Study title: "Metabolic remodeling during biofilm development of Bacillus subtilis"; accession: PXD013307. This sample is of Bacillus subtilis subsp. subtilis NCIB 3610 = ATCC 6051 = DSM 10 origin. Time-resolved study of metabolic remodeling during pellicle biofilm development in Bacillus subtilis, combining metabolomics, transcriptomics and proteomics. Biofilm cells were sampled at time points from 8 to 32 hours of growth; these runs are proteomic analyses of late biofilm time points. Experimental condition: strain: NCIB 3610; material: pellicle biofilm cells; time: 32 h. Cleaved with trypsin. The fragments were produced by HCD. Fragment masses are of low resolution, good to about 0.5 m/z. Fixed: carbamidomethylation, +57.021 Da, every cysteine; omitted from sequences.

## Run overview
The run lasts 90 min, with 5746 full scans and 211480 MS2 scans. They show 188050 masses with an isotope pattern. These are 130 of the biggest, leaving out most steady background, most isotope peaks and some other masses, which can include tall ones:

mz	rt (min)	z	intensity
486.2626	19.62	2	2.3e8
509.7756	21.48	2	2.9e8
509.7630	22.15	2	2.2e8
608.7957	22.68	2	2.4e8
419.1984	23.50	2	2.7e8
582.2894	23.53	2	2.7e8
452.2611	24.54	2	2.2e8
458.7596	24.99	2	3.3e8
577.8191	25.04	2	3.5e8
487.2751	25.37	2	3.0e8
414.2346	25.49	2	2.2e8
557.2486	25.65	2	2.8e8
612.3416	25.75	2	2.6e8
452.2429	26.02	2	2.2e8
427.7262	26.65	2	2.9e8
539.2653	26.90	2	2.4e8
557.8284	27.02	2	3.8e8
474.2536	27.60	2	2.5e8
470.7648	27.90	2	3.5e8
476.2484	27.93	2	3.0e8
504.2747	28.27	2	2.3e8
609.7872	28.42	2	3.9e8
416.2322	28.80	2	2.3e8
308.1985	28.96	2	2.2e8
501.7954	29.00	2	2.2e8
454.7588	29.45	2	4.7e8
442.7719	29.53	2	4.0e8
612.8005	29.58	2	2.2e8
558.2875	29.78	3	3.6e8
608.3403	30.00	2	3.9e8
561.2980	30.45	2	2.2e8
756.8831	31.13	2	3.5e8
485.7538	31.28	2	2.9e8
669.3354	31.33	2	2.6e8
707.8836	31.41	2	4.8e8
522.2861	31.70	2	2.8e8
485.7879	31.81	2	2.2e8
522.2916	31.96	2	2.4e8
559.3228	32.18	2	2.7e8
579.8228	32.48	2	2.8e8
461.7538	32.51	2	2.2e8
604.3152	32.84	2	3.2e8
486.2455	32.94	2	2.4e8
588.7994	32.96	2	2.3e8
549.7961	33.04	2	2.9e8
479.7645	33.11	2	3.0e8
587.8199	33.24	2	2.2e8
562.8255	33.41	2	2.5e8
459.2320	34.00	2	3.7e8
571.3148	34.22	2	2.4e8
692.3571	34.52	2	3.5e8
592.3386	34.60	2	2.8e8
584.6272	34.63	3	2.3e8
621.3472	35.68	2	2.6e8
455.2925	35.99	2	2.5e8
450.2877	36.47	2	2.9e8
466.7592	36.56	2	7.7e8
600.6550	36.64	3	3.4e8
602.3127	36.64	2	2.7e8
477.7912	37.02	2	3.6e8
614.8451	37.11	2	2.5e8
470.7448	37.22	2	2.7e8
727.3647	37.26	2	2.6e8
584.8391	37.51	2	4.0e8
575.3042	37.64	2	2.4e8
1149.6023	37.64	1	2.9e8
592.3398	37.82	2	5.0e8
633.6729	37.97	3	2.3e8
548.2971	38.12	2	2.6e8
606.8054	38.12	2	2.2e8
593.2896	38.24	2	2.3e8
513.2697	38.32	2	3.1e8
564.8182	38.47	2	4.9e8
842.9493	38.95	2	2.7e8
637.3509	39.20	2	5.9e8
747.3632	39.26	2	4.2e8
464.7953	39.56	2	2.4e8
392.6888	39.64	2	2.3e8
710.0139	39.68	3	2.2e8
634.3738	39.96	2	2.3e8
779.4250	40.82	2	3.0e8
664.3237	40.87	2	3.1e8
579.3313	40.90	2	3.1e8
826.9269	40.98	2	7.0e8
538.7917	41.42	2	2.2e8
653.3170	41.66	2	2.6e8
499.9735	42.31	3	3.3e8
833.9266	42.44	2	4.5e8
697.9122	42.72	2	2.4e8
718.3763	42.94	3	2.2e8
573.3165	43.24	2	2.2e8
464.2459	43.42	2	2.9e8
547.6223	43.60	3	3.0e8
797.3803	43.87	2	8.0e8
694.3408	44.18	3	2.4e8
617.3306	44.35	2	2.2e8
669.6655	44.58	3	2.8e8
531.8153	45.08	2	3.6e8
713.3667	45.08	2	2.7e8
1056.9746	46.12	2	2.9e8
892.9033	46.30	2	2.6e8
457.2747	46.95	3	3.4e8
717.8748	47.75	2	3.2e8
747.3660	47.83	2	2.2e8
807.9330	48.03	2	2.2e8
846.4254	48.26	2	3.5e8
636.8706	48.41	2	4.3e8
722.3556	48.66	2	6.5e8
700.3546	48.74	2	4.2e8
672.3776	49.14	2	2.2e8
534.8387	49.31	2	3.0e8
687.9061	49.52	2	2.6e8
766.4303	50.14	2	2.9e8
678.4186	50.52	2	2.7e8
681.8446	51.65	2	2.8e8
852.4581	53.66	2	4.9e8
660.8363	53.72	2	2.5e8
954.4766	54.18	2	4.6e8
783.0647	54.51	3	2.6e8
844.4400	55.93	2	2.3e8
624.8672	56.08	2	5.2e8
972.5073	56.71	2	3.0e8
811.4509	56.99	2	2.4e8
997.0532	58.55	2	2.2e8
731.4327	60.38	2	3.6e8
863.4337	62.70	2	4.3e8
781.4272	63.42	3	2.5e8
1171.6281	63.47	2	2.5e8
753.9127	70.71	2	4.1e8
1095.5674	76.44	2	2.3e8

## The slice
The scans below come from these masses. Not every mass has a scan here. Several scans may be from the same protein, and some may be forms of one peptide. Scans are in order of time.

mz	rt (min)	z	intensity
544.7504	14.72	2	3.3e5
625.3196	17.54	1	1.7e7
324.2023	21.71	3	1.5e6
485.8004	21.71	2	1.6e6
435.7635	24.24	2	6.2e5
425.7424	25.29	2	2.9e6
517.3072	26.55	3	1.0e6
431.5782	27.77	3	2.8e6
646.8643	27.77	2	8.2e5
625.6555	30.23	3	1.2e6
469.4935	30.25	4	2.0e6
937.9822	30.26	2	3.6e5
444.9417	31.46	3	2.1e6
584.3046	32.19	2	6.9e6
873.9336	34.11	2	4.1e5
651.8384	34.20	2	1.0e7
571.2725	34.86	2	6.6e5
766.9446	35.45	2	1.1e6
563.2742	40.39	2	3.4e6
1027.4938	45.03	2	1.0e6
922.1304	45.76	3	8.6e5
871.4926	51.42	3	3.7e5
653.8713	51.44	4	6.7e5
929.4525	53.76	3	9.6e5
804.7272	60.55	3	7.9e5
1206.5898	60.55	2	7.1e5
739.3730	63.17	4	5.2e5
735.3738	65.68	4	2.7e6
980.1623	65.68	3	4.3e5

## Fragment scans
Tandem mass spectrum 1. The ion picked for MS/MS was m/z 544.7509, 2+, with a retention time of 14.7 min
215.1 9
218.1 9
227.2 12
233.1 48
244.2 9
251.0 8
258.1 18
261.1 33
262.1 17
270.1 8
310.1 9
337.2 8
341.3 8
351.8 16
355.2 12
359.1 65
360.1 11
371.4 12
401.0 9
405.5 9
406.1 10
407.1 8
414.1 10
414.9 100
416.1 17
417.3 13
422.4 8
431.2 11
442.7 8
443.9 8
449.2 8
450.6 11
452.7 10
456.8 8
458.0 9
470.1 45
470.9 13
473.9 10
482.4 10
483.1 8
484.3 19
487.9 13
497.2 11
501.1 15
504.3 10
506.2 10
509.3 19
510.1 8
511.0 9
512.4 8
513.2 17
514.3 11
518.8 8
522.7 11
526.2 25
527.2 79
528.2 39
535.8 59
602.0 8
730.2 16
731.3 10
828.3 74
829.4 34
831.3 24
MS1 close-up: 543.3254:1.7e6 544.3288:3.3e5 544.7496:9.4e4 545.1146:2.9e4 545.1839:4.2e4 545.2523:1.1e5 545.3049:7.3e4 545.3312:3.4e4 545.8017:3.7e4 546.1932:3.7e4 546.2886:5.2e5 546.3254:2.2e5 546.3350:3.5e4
Peak labels:
- 359.1: y3
- 828.3: y7
- 414.9: y7^2
- 261.1: b2
- 730.2: b6
- 341.3: y3-18
- 233.1: a2
- 535.8: prec-18^2
- 360.1: y3+i
- 829.4: y7+i
Best candidate: MEPEKDPDK
Conf.: 0.99

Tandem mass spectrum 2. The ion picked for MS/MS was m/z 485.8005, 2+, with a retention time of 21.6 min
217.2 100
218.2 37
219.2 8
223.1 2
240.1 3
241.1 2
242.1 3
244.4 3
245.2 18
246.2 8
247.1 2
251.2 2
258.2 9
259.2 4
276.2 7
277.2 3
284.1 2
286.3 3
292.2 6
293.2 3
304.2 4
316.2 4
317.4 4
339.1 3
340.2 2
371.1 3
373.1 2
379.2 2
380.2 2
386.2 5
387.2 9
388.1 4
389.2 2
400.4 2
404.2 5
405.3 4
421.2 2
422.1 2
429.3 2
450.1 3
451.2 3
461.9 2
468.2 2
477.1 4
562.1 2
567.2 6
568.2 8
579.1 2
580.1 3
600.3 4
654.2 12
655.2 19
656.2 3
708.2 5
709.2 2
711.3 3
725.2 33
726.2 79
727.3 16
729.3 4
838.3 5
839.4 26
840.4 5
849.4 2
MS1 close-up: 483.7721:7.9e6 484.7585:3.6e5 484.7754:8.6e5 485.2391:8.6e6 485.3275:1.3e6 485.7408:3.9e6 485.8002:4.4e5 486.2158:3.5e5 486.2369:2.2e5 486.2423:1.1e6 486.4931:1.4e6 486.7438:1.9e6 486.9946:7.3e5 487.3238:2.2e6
Peak labels:
- 600.3: y6
- 729.3: y7
- 242.1: b2
- 371.1: b3
- 468.2: b4
- 654.2: b6
- 711.3: y7-18
- 839.4: y8-18
- 450.1: b4-18
- 451.2: b4-17
Best candidate: LKEPSVVAK
Conf.: 0.90
Could also be: LKEPVSVAK [0.05]

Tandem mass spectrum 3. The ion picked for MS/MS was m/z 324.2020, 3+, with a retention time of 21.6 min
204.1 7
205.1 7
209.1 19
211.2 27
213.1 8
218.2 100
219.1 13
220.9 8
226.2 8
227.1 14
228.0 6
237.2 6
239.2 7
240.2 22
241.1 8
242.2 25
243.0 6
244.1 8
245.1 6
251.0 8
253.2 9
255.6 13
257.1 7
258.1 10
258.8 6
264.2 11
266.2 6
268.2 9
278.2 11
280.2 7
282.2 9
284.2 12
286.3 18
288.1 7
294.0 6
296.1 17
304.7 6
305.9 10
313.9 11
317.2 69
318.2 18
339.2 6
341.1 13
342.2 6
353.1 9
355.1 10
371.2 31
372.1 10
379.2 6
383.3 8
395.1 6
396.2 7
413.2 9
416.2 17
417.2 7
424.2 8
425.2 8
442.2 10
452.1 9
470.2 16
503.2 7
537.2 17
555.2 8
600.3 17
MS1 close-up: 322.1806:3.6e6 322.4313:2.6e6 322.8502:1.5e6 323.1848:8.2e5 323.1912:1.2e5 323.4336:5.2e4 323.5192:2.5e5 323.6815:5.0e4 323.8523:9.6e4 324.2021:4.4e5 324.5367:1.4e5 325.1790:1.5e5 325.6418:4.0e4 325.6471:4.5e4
Same neutral mass as scan 2, at another charge and at about the same time. Shared peaks include scan 2's b2, b3 and y6.
Peak labels:
- 218.2: y2
- 317.2: y3
- 416.2: y4
- 503.2: y5
- 600.3: y6
- 242.2: b2
- 371.2: b3
- 555.2: b5
- 278.2: b5^2
- 372.1: b3+i
- 417.2: y4+i
Best candidate: LKEPSVVAK
Conf.: 0.99

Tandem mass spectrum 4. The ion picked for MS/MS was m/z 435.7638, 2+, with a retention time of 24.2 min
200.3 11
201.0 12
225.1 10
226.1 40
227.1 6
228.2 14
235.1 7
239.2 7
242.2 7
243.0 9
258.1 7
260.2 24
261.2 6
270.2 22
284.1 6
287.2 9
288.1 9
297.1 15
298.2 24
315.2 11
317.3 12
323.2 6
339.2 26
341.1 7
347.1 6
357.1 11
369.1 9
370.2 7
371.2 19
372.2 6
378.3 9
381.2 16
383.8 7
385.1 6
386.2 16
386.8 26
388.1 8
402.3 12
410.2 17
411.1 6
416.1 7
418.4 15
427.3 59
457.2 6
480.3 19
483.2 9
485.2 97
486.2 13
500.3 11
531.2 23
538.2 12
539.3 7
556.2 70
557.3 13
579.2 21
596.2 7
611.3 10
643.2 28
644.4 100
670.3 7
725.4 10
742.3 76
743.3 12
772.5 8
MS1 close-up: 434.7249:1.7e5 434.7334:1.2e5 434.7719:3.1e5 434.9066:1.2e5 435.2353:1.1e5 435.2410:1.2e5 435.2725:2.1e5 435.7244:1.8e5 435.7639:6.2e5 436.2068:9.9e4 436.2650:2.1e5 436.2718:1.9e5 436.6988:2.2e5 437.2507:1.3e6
Peak labels:
- 260.2: y2
- 388.1: y3
- 485.2: y4
- 556.2: y5
- 742.3: y6
- 315.2: b2
- 386.2: b3
- 483.2: b4
- 611.3: b5
- 725.4: y6-17
- 369.1: b3-17
- 287.2: a2
- 243.0: y2-17 or y4^2
- 486.2: y4+i
- 557.3: y5+i
- 743.3: y6+i
Best candidate: KWAPQLK
Conf.: 0.99

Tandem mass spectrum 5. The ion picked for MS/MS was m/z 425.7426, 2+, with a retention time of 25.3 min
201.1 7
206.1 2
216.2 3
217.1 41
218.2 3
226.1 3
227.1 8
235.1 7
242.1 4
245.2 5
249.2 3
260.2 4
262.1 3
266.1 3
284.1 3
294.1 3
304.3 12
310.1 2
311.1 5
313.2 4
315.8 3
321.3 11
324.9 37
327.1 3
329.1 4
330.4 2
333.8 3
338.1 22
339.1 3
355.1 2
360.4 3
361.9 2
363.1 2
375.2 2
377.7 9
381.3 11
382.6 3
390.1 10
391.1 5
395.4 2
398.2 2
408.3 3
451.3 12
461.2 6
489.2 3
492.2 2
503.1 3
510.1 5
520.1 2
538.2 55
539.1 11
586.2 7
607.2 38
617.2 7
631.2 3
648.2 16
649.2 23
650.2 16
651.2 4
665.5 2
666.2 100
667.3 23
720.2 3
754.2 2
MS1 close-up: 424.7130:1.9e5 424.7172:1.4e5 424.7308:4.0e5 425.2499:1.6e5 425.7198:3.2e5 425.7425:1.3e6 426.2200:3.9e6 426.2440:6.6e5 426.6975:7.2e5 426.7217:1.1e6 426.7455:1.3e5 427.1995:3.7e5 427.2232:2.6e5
Peak labels:
- 338.1: y2
- 451.3: y3
- 538.2: y4
- 666.2: y5
- 390.1: y6^2
- 313.2: b3
- 649.2: y5-17
- 381.3: y6-18^2
- 648.2: y5-18 or a6
- 539.1: y4+i
- 667.3: y5+i
Best candidate: AIQSIYR
Conf.: 0.85
Could also be: none of these [0.15]

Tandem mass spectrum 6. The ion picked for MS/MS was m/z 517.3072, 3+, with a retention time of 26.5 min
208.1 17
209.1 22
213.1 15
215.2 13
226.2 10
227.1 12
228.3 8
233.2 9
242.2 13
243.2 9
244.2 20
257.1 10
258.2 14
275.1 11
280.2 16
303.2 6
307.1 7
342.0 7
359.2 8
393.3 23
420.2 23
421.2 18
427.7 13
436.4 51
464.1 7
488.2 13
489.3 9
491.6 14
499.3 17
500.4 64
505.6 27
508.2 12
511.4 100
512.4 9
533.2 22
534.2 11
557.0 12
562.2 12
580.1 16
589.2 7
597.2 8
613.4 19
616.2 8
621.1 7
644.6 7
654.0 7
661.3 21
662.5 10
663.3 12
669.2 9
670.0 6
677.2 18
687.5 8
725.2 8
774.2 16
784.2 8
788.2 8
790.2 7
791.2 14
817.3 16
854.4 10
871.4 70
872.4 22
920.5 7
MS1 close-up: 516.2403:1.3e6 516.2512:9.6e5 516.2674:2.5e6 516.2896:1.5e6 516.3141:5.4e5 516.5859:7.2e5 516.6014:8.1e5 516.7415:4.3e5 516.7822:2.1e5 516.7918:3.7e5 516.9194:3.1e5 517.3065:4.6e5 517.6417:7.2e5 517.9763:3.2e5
Peak labels:
- 275.1: y2
- 488.2: y4
- 616.2: y5
- 687.5: y6
- 774.2: y7
- 871.4: y8
- 436.4: y8^2
- 500.4: y9^2
- 557.0: y10^2
- 613.4: y11^2
- 226.2: b2
- 589.2: b11^2
- 257.1: y2-18
- 258.2: y2-17
- 654.0: y12-18^2
- 208.1: b2-18
- 209.1: b2-17
- 307.1: b3-18
- 420.2: b4-18
- 511.4: prec-18^3
- 872.4: y8+i
Best candidate: QPVLIKPSAQNVQK
Conf.: 0.99

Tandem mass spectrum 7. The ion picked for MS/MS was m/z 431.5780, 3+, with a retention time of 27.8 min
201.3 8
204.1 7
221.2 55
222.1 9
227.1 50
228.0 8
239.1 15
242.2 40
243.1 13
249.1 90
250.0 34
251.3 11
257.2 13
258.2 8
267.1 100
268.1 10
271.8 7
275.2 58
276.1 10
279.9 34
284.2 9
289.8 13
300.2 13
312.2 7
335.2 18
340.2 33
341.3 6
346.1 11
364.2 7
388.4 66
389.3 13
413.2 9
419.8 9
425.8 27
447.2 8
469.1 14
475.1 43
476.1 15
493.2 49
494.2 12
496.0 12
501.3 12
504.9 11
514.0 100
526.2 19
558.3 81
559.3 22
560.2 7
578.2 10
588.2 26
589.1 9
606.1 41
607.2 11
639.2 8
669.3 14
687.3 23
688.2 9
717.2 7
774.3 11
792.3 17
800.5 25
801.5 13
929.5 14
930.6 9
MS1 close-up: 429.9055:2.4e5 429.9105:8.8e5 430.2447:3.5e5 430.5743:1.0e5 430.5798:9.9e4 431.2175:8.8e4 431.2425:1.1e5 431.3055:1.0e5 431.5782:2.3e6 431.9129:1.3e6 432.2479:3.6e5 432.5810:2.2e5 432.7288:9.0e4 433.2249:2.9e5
Peak labels:
- 275.2: y2
- 388.4: y3
- 501.3: y4
- 251.3: y4^2
- 558.3: y5
- 279.9: y5^2
- 687.3: y6
- 800.5: y7
- 929.5: y8
- 514.0: y9^2
- 267.1: b2
- 364.2: b3
- 493.2: b4
- 606.1: b5
- 792.3: b7
- 249.1: b2-18
- 475.1: b4-18
- 717.2: b6-18
- 774.3: b7-18
- 239.1: a2
- 425.8: prec-18^3
- 389.3: y3+i
- 476.1: b4-18+i
- 494.2: b4+i
- 559.3: y5+i
- 607.2: b5+i
- 688.2: y6+i
- 801.5: y7+i
- 930.6: y8+i
Best candidate: EHPELEGIIKK
Conf.: 0.99

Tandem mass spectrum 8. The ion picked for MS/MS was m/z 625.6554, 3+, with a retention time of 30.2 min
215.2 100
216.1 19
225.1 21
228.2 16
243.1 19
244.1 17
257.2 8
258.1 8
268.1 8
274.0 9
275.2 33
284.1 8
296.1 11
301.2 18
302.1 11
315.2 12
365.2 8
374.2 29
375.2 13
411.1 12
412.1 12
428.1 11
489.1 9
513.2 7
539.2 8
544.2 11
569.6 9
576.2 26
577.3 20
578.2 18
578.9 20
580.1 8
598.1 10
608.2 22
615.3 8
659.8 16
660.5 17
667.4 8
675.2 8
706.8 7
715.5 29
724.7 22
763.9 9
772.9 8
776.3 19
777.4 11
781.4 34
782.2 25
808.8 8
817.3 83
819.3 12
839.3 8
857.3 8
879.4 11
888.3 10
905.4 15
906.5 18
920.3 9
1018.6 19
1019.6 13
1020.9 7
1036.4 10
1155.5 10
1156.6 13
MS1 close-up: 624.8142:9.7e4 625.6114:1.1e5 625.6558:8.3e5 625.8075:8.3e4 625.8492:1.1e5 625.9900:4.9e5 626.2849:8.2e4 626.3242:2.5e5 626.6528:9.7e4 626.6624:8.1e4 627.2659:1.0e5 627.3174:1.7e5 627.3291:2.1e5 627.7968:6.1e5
Peak labels:
- 275.2: y2
- 374.2: y3
- 489.1: y4
- 576.2: y5
- 675.2: y6
- 776.3: y7
- 905.4: y8
- 1018.6: y9
- 1155.5: y10
- 659.8: y11^2
- 781.4: y13^2
- 817.3: y14^2
- 243.1: b2
- 857.3: b7
- 257.2: y2-18
- 258.1: y2-17
- 225.1: b2-18
- 296.1: b3-18
- 411.1: b4-18
- 839.3: b7-18
- 215.2: a2 or b4^2
- 777.4: y7+i
- 1019.6: y9+i
Best candidate: ELADQYHLETVSDVKK
Conf.: 0.99

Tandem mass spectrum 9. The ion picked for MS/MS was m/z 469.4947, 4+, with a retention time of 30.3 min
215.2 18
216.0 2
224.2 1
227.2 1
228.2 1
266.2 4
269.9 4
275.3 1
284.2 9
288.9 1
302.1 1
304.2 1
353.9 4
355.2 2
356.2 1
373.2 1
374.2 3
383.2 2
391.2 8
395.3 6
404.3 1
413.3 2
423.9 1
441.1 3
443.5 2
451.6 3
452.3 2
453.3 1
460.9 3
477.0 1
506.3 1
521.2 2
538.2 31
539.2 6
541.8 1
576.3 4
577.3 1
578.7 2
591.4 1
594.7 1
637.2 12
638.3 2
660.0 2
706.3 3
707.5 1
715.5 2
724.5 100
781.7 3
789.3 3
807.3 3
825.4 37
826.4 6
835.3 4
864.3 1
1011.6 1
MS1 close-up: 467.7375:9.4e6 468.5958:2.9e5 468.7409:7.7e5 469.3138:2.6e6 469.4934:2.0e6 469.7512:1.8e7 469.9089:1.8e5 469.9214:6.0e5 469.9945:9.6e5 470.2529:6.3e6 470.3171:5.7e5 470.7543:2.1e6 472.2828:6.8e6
The same neutral mass as scan 8, in a different charge state and at about the same time. Shared peaks include scan 8's y3, y5 and y13^2.
Peak labels:
- 374.2: y3
- 576.3: y5
- 781.7: y13^2
- 215.2: a2
- 577.3: y5+i
Best candidate: ELADQYHLETVSDVKK
Conf.: 0.90

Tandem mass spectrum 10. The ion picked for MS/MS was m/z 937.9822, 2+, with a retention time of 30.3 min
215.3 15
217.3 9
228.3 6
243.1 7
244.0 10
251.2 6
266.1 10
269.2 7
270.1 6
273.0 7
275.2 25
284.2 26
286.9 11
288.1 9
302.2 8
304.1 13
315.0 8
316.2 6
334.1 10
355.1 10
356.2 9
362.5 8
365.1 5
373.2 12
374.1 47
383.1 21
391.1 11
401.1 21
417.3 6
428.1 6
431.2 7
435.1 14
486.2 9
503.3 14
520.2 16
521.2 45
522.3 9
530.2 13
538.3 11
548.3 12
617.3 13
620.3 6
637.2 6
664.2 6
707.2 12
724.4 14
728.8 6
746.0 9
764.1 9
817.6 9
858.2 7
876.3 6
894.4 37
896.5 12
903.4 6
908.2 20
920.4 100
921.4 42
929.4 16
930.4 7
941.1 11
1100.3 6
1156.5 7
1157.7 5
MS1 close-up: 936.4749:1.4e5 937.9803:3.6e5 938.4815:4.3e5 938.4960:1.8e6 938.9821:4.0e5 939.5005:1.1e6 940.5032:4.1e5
Peak labels:
- 275.2: y2
- 374.1: y3
- 243.1: b2
- 215.3: a2
- 401.1: a4
Best candidate: ELADQYHLETVSDVKK
Conf.: 0.50
Could also be: M(ox)LLELQDIDGNVNEKK [0.05]; none of these [0.45]

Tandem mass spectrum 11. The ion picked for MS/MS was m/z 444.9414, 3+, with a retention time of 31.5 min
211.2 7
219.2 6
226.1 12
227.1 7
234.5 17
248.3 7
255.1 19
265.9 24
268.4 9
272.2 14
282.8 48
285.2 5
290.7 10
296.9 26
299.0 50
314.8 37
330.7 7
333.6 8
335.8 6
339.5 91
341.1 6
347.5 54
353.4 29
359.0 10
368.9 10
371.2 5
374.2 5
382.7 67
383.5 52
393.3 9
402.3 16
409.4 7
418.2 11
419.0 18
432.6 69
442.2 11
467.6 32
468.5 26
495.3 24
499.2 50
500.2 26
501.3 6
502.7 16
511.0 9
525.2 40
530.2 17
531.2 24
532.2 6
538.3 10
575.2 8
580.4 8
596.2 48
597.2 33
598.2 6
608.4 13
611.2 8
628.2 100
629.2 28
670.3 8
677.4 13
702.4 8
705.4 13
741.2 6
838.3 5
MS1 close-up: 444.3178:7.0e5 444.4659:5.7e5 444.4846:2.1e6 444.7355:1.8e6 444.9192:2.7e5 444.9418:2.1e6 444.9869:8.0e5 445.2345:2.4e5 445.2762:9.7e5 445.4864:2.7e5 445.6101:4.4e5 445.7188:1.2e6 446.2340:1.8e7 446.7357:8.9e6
Peak labels:
- 402.3: y3
- 531.2: y4
- 628.2: y5
- 314.8: y5^2
- 741.2: y6
- 371.2: y6^2
- 838.3: y7
- 525.2: y9^2
- 285.2: b2
- 495.3: b4
- 248.3: b4^2
- 296.9: b5^2
- 705.4: b6
- 353.4: b6^2
- 532.2: y4+i
- 629.2: y5+i
Best candidate: RKPLPLPELNR
Conf.: 0.99

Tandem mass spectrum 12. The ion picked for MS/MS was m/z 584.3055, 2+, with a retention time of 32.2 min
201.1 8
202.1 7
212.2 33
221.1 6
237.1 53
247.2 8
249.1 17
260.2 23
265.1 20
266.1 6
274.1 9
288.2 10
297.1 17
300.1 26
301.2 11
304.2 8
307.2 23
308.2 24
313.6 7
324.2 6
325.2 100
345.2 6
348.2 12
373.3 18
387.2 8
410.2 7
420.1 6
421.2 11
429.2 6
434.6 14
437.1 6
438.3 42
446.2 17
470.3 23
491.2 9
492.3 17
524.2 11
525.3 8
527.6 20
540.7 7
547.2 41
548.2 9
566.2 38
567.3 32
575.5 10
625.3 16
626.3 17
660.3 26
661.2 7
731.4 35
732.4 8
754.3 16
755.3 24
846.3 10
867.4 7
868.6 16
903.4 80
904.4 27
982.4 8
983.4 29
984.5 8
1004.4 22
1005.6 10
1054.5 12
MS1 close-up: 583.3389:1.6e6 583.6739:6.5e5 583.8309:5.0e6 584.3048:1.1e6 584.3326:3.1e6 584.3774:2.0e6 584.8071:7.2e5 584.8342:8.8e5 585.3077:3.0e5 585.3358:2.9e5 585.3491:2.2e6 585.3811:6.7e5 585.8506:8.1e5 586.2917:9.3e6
Peak labels:
- 288.2: y2
- 446.2: y4
- 547.2: y5
- 274.1: y5^2
- 660.3: y6
- 731.4: y7
- 846.3: y8
- 903.4: y9
- 1004.4: y10
- 265.1: b2
- 437.1: b4
- 429.2: y4-17
- 420.1: b4-17
- 237.1: a2
- 575.5: prec-18^2
- 548.2: y5+i
- 661.2: y6+i
- 732.4: y7+i
- 904.4: y9+i
- 1005.6: y10+i
Best candidate: YTGDALTGTLR
Conf.: 0.99

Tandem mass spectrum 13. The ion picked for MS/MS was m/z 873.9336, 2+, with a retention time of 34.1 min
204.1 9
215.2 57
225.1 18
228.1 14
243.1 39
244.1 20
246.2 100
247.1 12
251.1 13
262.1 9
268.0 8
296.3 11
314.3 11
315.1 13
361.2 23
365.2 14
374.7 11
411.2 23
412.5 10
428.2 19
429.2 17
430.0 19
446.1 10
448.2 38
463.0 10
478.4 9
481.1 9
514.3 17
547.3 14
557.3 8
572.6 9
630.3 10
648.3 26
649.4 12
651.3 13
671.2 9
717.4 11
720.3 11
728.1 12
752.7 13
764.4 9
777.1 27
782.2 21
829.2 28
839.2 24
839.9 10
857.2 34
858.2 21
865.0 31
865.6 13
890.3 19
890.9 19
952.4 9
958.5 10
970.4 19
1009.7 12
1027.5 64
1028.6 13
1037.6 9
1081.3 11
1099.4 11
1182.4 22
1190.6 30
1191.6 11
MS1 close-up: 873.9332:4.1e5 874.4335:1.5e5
Against scan 8, this peptide measures about 128.09 Da lighter. The peaks in common include scan 8's b2 and b7. Shifted by that mass: that scan's y3 to 246.2 (y2 here), y4 to 361.2 (y3 here), y5 to 448.2 (y4 here), y6 to 547.3 (y5 here), y7 to 648.3 (y6 here).
Peak labels:
- 246.2: y2
- 361.2: y3
- 448.2: y4
- 547.3: y5
- 648.3: y6
- 1027.5: y9
- 514.3: y9^2
- 1190.6: y10
- 717.4: y12^2
- 243.1: b2
- 429.2: b4
- 557.3: b5
- 720.3: b6
- 857.2: b7
- 970.4: b8
- 1099.4: b9
- 228.1: y2-18
- 630.3: y6-18
- 225.1: b2-18
- 411.2: b4-18
- 952.4: b8-18
- 215.2: a2
- 865.0: prec-18^2
- 649.4: y6+i
- 858.2: b7+i
- 1028.6: y9+i
- 1191.6: y10+i
Best candidate: ELADQYHLETVSDVK
Conf.: 0.99

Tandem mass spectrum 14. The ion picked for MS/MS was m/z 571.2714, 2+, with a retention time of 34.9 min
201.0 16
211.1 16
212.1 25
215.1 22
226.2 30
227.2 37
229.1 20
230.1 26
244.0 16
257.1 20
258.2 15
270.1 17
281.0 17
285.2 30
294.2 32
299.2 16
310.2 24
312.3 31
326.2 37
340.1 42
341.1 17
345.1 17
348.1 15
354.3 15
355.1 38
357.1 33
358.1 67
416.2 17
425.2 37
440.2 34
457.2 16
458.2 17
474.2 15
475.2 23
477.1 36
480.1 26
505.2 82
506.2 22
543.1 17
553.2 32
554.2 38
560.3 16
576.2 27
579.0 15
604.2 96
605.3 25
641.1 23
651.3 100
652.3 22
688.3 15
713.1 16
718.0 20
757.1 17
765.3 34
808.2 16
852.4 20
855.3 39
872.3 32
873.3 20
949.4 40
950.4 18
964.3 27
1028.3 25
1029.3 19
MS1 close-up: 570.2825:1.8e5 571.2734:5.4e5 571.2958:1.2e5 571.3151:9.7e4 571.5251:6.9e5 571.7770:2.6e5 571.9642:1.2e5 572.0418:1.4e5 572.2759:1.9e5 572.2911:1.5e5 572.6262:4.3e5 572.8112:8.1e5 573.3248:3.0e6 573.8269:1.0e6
Peak labels:
- 294.2: y2
- 480.1: y3
- 757.1: y5
- 872.3: y6
- 1028.3: y8
- 270.1: b3
- 873.3: y6+i
- 1029.3: y8+i
Best candidate: LGVDNYWM(ox)K
Conf.: 0.90

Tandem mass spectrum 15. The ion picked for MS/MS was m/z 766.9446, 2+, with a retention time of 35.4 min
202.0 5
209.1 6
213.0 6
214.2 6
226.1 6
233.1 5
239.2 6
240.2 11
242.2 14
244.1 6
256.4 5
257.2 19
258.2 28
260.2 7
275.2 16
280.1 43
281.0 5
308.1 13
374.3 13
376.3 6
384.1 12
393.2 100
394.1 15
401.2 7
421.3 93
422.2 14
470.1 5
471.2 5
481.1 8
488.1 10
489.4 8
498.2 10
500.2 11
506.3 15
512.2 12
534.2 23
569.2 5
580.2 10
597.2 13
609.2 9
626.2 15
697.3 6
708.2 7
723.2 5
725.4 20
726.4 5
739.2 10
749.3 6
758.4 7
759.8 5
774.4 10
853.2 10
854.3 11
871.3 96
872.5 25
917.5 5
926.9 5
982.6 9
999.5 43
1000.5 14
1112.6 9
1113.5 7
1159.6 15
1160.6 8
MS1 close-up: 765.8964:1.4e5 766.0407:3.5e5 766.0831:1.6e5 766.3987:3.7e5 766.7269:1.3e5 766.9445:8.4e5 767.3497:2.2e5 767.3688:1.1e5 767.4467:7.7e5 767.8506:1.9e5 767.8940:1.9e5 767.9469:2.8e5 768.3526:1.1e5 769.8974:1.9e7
Relative to scan 6, the neutral mass is about 17.03 Da lighter. The peaks in common include that scan's y2, y4, y7, y8 and y9^2. Moved by the same mass: that scan's b2 to 209.1.
Peak labels:
- 275.2: y2
- 374.3: y3
- 488.1: y4
- 774.4: y7
- 871.3: y8
- 999.5: y9
- 500.2: y9^2
- 1112.6: y10
- 209.1: b2
- 308.1: b3
- 421.3: b4
- 534.2: b5
- 917.5: b9
- 1159.6: b11
- 257.2: y2-18
- 258.2: y2-17
- 982.6: y9-17
- 280.1: a3
- 393.2: a4
- 506.3: a5
- 422.2: b4+i
- 1000.5: y9+i
- 1113.5: y10+i
- 1160.6: b11+i
Best candidate: (pyro)-QPVLIKPSAQNVQK
Conf.: 0.99

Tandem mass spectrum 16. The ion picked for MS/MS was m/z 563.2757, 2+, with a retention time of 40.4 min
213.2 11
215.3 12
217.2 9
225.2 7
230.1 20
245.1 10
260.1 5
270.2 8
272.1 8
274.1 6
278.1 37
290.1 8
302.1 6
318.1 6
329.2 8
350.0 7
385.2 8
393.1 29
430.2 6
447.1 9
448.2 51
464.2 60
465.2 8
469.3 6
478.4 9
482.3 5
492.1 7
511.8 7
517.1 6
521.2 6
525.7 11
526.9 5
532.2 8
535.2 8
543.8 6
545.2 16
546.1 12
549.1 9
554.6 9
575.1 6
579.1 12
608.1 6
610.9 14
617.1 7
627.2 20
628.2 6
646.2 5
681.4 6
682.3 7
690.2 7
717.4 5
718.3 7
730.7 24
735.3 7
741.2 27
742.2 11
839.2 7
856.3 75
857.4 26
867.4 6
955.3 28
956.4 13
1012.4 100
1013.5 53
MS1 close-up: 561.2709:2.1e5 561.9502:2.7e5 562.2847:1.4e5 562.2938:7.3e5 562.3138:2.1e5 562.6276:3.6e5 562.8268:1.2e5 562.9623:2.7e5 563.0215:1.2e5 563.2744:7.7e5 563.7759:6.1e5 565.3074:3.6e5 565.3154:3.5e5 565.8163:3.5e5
Against scan 14, the neutral mass is about 15.99 Da lighter. Recurring here: that scan's b3. Shifted by that mass: scan 14's y2 to 278.1, y3 to 464.2, y5 to 741.2, y6 to 856.3, y8 to 1012.4.
Peak labels:
- 278.1: y2
- 464.2: y3
- 627.2: y4
- 741.2: y5
- 856.3: y6
- 955.3: y7
- 478.4: y7^2
- 1012.4: y8
- 270.2: b3
- 385.2: b4
- 260.1: y2-18
- 447.1: y3-17
- 839.2: y6-17
- 465.2: y3+i
- 628.2: y4+i
- 742.2: y5+i
- 857.4: y6+i
- 956.4: y7+i
- 1013.5: y8+i
Best candidate: LGVDNYWMK
Conf.: 0.99

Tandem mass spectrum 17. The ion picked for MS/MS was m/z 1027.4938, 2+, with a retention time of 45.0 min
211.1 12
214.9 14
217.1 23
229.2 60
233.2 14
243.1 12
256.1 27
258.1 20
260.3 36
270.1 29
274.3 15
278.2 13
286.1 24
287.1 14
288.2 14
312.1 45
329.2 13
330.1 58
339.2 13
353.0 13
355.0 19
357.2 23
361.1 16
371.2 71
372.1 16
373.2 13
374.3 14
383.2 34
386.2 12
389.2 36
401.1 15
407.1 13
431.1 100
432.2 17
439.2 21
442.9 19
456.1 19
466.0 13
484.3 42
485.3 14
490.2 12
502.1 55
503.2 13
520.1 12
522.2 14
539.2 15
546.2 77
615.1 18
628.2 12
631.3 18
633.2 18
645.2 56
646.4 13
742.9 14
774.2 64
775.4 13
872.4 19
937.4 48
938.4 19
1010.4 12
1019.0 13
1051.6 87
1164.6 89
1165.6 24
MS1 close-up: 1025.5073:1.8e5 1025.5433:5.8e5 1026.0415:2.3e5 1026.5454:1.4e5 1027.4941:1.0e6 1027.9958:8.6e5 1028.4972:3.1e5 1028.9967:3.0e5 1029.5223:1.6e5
Peak labels:
- 260.3: y2
- 374.3: y3
- 431.1: y4
- 546.2: y5
- 645.2: y6
- 774.2: y7
- 937.4: y8
- 1051.6: y9
- 1164.6: y10
- 229.2: b2
- 330.1: b3
- 401.1: b4
- 502.1: b5
- 633.2: b6
- 243.1: y2-17
- 357.2: y3-17
- 628.2: y6-17
- 211.1: b2-18
- 312.1: b3-18
- 383.2: b4-18
- 484.3: b5-18
- 615.1: b6-18
- 872.4: b8-18
- 432.2: y4+i
- 485.3: b5-18+i
- 503.2: b5+i
- 646.4: y6+i
- 775.4: y7+i
- 938.4: y8+i
- 1165.6: y10+i
Best candidate: IDTATMQELNYEVDGNLK
Conf.: 0.99

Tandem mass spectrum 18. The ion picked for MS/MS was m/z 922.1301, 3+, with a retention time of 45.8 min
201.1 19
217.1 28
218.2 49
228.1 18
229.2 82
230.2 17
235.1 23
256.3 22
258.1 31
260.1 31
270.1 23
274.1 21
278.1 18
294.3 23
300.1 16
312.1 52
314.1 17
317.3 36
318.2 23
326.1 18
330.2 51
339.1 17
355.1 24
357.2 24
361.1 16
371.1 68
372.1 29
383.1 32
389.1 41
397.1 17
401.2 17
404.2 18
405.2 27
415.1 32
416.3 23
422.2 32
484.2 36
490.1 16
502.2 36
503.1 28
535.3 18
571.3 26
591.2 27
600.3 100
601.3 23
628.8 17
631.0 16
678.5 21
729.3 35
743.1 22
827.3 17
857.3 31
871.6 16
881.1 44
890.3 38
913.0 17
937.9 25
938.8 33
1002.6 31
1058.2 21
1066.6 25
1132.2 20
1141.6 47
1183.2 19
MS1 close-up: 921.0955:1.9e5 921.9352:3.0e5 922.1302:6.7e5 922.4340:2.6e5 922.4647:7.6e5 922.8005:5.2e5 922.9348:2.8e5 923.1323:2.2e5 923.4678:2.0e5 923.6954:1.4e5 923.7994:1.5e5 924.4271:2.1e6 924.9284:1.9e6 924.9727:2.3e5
Compared with scan 17, the neutral mass is about 710.40 Da heavier. Shared peaks include scan 17's b2, b3, b4 and b5. Shifted by that mass: that scan's y4 to 1141.6 (y11 here).
Peak labels:
- 218.2: y2
- 317.3: y3
- 600.3: y6
- 729.3: y7
- 857.3: y8
- 1141.6: y11
- 571.3: y11^2
- 628.8: y12^2
- 678.5: y13^2
- 743.1: y14^2
- 881.1: y16^2
- 937.9: y17^2
- 1002.6: y18^2
- 1132.2: y20^2
- 229.2: b2
- 330.2: b3
- 401.2: b4
- 502.2: b5
- 890.3: b8
- 300.1: y3-17
- 312.1: b3-18
- 383.1: b4-18
- 484.2: b5-18
- 1066.6: y19^2 or y10-18
- 601.3: y6+i
Best candidate: IDTATMQELNYEVDGNLKEPSVVAK
Conf.: 0.99

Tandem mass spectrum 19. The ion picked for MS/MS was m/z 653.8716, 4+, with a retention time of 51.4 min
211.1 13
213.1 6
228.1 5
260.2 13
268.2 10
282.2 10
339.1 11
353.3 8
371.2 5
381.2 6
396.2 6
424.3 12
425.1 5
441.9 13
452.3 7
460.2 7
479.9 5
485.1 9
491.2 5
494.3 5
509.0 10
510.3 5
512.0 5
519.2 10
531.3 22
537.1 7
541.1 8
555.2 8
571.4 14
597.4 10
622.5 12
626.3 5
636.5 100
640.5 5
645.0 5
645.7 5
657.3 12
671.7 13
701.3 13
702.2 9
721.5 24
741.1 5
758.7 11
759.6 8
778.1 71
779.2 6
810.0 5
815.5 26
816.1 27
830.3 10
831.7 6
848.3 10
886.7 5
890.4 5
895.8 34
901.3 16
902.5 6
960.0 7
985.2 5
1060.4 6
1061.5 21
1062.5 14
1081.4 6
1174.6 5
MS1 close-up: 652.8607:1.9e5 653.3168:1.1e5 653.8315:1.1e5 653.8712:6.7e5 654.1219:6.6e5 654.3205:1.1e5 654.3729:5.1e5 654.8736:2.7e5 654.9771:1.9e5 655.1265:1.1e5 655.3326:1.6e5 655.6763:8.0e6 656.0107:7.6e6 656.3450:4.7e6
Peak labels:
- 260.2: y2
- 460.2: y4
- 531.3: y5
- 701.3: y7
- 830.3: y8
- 901.3: y9
- 1061.5: y10
- 1174.6: y11
- 636.5: y12^2
- 895.8: y17^2
- 597.4: y17^3
- 758.7: y22^3
- 778.1: y23^3
- 815.5: y24^3
- 282.2: b3
- 339.1: b4
- 452.3: b5
- 671.7: b14^2
- 571.4: b17^3
- 985.2: b20^2
- 657.3: b20^3
- 626.3: y6-18
- 491.2: b6-18
- 1062.5: y10+i
Best candidate: APLGLGSVKPNIGHPLCAEGIASLIK
Conf.: 0.99

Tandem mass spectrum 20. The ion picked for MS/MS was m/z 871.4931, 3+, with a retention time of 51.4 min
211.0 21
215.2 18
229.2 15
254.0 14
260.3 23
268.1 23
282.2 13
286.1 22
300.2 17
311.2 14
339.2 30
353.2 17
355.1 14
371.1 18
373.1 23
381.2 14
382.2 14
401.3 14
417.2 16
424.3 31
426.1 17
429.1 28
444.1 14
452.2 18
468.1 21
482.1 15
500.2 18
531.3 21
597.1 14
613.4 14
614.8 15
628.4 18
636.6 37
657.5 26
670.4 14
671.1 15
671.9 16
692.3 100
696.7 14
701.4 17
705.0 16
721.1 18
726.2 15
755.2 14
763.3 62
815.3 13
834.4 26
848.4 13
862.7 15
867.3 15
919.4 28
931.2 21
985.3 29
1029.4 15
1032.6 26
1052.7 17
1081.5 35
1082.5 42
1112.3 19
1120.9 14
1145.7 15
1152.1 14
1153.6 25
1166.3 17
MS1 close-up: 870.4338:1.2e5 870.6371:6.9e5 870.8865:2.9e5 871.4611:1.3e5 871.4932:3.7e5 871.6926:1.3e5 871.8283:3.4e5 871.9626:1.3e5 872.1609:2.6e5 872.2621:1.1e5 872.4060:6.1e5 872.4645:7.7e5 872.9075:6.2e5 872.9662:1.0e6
Same neutral mass as scan 19, in a different charge state and at about the same time. Recurring here: scan 19's b3, b4, b5, b20^2, y2, y5, y7 and y12^2.
Peak labels:
- 260.3: y2
- 373.1: y3
- 531.3: y5
- 701.4: y7
- 636.6: y12^2
- 705.0: y13^2
- 1052.7: y20^2
- 1081.5: y21^2
- 1166.3: y23^2
- 282.2: b3
- 339.2: b4
- 452.2: b5
- 985.3: b20^2
- 1120.9: b23^2
- 355.1: y3-18
- 424.3: a5
Best candidate: APLGLGSVKPNIGHPLCAEGIASLIK
Conf.: 0.90

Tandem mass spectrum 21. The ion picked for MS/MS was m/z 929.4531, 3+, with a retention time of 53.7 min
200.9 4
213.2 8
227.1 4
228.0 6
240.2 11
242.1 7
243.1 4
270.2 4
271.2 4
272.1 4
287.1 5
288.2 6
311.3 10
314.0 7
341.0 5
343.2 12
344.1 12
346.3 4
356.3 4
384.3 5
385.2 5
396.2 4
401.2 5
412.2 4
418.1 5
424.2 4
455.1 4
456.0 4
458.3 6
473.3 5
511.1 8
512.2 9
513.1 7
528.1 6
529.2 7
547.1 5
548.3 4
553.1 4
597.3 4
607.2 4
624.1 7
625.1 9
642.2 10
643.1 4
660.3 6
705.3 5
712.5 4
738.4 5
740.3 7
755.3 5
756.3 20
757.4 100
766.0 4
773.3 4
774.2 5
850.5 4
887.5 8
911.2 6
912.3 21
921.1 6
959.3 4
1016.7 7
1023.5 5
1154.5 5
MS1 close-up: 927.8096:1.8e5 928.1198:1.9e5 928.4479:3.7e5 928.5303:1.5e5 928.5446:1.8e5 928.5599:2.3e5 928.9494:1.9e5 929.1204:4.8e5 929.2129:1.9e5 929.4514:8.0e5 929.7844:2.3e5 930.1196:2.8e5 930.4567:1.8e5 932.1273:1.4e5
Peak labels:
- 418.1: y3
- 547.1: y4
- 660.3: y5
- 1023.5: y8
- 512.2: y8^2
- 712.5: y13^2
- 642.2: b7
- 343.2: y2-18
- 756.3: y6-17
- 643.1: b7+i
Best candidate: ETTPAAAINCFADGGTNAHLIIEGWR as its M+1 isotope
Conf.: 0.85
Could also be: none of these [0.15]

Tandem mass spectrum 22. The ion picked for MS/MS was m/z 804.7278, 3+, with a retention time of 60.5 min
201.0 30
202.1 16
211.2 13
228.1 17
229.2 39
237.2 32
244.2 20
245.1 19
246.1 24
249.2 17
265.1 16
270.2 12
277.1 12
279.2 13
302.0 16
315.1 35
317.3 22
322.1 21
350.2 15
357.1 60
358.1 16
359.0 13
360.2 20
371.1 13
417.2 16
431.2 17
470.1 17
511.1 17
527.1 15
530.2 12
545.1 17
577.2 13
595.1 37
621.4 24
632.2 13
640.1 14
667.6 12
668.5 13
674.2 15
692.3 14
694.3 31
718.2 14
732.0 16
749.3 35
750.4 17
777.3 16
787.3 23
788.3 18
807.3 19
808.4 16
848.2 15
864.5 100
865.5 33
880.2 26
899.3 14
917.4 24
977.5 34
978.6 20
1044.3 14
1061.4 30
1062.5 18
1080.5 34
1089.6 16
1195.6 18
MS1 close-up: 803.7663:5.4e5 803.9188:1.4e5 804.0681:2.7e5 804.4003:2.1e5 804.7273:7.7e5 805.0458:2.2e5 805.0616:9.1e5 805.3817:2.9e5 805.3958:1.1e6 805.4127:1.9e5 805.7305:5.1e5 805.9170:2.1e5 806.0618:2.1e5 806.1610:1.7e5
Peak labels:
- 246.1: y2
- 317.3: y3
- 595.1: y5
- 694.3: y6
- 807.3: y7
- 864.5: y8
- 977.5: y9
- 667.6: y12^2
- 749.3: y13^2
- 265.1: b2
- 322.1: b3
- 718.2: b13^2
- 228.1: y2-18
- 577.2: y5-18
- 1061.4: b10-18
- 237.2: a2
- 787.3: a8
- 865.5: y8+i
- 978.6: y9+i
- 1062.5: b10-18+i
Best candidate: TYGMTFGGTYPMQIGLVYDAVK
Conf.: 0.99

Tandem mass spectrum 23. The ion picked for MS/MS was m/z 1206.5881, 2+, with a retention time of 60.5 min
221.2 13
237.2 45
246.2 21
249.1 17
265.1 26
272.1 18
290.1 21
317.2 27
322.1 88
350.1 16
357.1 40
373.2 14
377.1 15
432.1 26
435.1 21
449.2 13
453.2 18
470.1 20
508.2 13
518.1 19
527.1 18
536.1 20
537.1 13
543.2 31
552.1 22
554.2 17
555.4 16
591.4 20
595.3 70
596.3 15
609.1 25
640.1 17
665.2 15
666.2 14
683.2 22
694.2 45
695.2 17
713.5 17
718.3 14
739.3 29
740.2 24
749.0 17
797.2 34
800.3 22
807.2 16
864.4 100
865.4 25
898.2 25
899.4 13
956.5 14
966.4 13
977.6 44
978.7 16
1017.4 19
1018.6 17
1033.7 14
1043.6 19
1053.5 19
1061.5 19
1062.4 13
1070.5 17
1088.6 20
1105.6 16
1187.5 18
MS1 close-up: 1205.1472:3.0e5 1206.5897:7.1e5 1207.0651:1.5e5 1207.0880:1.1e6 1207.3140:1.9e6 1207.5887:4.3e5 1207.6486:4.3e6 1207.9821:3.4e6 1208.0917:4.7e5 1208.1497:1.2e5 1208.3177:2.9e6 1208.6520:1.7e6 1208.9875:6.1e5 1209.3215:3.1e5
The same neutral mass as scan 22, in a different charge state and at about the same time. Recurring here: scan 22's b3, y2, y3, y5, y6, y8, y9 and y13^2.
Peak labels:
- 246.2: y2
- 317.2: y3
- 432.1: y4
- 595.3: y5
- 694.2: y6
- 864.4: y8
- 977.6: y9
- 1105.6: y10
- 749.0: y13^2
- 265.1: b2
- 322.1: b3
- 453.2: b4
- 554.2: b5
- 1088.6: y10-17
- 435.1: b4-18
- 536.1: b5-18
- 683.2: b6-18
- 797.2: b8-18
- 898.2: b9-18
- 1061.5: b10-18
- 237.2: a2
- 596.3: y5+i
- 695.2: y6+i
- 865.4: y8+i
- 899.4: b9-18+i
- 978.7: y9+i
- 1062.4: b10-18+i
Best candidate: TYGMTFGGTYPMQIGLVYDAVK
Conf.: 0.99

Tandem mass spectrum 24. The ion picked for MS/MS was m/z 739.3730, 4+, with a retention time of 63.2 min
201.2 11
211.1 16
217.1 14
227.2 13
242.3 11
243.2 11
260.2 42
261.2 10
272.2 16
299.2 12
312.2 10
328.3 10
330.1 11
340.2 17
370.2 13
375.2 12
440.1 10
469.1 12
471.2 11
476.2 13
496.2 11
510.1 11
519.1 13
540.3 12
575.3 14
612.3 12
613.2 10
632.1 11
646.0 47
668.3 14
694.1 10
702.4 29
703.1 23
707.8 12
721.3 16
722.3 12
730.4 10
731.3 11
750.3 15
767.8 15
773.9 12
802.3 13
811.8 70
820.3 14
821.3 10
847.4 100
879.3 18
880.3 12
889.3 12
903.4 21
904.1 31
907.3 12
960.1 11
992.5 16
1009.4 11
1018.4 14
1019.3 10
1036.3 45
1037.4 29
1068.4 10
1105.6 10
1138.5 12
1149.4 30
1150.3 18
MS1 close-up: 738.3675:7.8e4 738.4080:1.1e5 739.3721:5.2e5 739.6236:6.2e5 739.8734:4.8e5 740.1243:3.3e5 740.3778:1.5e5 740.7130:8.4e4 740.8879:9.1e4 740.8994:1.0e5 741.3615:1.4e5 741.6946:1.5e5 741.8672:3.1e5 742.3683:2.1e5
Peak labels:
- 260.2: y2
- 375.2: y3
- 476.2: y4
- 750.3: y6
- 879.3: y7
- 992.5: y8
- 1105.6: y9
- 646.0: y11^2
- 811.8: y14^2
- 847.4: y15^2
- 903.4: y16^2
- 960.1: y17^2
- 370.2: b4
- 820.3: b8
- 907.3: b9
- 1036.3: b10
- 1149.4: b11
- 889.3: b9-18
- 1018.4: b10-18
- 440.1: b5-17 or y7^2
- 802.3: b8-18 or y14-18^2
- 880.3: y7+i
- 1019.3: b10-18+i
- 1037.4: b10+i
- 1150.3: b11+i
Best candidate: IGAQSM(ox)SESEIIASMLGQLIEHHTDLK
Conf.: 0.99

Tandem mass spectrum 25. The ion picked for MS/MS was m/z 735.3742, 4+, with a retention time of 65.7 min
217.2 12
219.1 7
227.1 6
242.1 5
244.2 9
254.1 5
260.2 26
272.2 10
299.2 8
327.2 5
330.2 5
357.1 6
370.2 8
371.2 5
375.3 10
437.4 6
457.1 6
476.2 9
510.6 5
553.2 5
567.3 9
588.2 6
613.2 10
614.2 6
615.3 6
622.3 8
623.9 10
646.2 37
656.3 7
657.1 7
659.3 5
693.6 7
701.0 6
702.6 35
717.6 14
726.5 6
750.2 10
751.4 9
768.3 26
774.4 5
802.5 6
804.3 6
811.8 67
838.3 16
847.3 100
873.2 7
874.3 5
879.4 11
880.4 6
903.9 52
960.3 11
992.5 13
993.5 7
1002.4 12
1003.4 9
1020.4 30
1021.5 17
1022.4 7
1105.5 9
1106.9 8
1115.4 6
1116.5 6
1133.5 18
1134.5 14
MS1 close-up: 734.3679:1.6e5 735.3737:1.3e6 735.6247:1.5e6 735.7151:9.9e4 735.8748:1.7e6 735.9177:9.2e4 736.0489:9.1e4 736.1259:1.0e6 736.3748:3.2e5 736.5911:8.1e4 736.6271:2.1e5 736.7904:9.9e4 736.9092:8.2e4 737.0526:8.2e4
Compared with scan 24, this peptide measures about 16.00 Da lighter. Shared peaks include scan 24's y6, y7, y8, y9, y11^2, y14^2, y15^2 and y17^2. Shifted by that mass: scan 24's b8 to 804.3, b10 to 1020.4, b11 to 1133.5.
Peak labels:
- 260.2: y2
- 375.3: y3
- 476.2: y4
- 613.2: y5
- 750.2: y6
- 879.4: y7
- 992.5: y8
- 1105.5: y9
- 553.2: y9^2
- 646.2: y11^2
- 811.8: y14^2
- 847.3: y15^2
- 903.9: y16^2
- 960.3: y17^2
- 370.2: b4
- 457.1: b5
- 588.2: b6
- 804.3: b8
- 1020.4: b10
- 1133.5: b11
- 567.3: b11^2
- 623.9: b12^2
- 659.3: b13^2
- 802.5: y14-18^2
- 1002.4: b10-18
- 1115.4: b11-18
- 1116.5: b11-17
- 702.6: b14^2 or y12^2
- 768.3: b15^2 or y13^2
- 880.4: y7+i
- 993.5: y8+i
- 1021.5: b10+i
- 1134.5: b11+i
Best candidate: IGAQSMSESEIIASMLGQLIEHHTDLK
Conf.: 0.99

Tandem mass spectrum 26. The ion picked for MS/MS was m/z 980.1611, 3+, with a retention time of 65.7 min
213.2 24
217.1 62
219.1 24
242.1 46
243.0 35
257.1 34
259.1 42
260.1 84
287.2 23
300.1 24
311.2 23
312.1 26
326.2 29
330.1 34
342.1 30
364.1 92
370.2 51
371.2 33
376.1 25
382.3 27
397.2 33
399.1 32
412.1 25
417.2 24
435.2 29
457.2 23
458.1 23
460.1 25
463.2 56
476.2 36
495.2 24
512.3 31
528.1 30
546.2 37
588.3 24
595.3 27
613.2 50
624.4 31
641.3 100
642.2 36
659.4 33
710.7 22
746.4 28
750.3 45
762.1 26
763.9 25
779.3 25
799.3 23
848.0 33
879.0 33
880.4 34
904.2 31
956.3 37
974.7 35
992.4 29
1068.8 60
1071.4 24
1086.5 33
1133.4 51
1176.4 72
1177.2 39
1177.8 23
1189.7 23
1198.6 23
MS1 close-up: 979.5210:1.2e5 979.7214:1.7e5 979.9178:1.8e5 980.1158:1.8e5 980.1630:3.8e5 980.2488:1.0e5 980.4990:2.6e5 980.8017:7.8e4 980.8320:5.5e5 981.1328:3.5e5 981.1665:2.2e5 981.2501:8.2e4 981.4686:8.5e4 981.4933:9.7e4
The same neutral mass as scan 25, at another charge and at about the same time. Shared peaks include scan 25's b5, b6, b11, b13^2, y2, y4, y5 and y6.
Peak labels:
- 260.1: y2
- 476.2: y4
- 613.2: y5
- 750.3: y6
- 512.3: y13^3
- 1176.4: y21^2
- 242.1: b3
- 370.2: b4
- 457.2: b5
- 588.3: b6
- 1133.4: b11
- 659.4: b13^2
- 595.3: y5-18
- 992.4: a10 or y8
Best candidate: IGAQSMSESEIIASMLGQLIEHHTDLK
Conf.: 0.90

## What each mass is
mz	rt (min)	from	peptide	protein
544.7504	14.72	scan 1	MEPEKDPDK	opuBC
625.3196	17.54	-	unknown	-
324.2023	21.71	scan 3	LKEPSVVAK	opuBC (or a close relative)
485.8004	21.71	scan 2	LKEPSVVAK	opuBC (or a close relative)
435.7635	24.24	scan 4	KWAPQLK	opuBC
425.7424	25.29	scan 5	AIQSIYR	pksL
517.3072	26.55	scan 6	QPVLIKPSAQNVQK	pksL
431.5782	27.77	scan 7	EHPELEGIIKK	opuBC
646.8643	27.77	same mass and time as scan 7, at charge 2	EHPELEGIIKK	opuBC
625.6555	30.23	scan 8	ELADQYHLETVSDVKK	opuBC
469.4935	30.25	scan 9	ELADQYHLETVSDVKK	opuBC
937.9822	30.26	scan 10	ELADQYHLETVSDVKK (only a guess)	opuBC, if the peptide is right
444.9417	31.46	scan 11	RKPLPLPELNR	pksL
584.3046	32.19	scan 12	YTGDALTGTLR	opuBC
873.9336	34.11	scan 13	ELADQYHLETVSDVK	opuBC
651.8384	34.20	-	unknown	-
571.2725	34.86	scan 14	LGVDNYWM(ox)K	opuBC
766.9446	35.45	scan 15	(pyro)-QPVLIKPSAQNVQK	pksL
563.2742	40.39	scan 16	LGVDNYWMK	opuBC
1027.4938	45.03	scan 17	IDTATMQELNYEVDGNLK	opuBC
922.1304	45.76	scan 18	IDTATMQELNYEVDGNLKEPSVVAK	opuBC
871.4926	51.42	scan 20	APLGLGSVKPNIGHPLCAEGIASLIK	pksL
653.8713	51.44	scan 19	APLGLGSVKPNIGHPLCAEGIASLIK	pksL
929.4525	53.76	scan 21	ETTPAAAINCFADGGTNAHLIIEGWR as its M+1 isotope	pksL
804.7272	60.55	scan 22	TYGMTFGGTYPMQIGLVYDAVK	opuBC
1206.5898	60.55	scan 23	TYGMTFGGTYPMQIGLVYDAVK	opuBC
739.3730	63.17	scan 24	IGAQSM(ox)SESEIIASMLGQLIEHHTDLK	opuBC
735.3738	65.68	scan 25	IGAQSMSESEIIASMLGQLIEHHTDLK	opuBC
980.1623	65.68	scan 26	IGAQSMSESEIIASMLGQLIEHHTDLK	opuBC

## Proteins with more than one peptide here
- Scans 1, 2, 3, 4, 7, 8, 9, 12, 13, 14, 16, 17, 18, 22, 23, 24, 25 and 26: 12 peptides of Choline-binding protein (opuBC, Q45462). These scans cover residues 38-64, 93-112, 146-176, 188-209, 256-266 and 271-295 of its 306 residues. 1 of the peptides could also come from a close relative. Scan 10 may belong here too.
- Scans 5, 6, 11, 15, 19, 20 and 21: 5 peptides of Polyketide synthase PksL (pksL, Q05470). These scans cover residues 4385-4391, 4396-4421, 4462-4487 and 4496-4520 of its 4538 residues.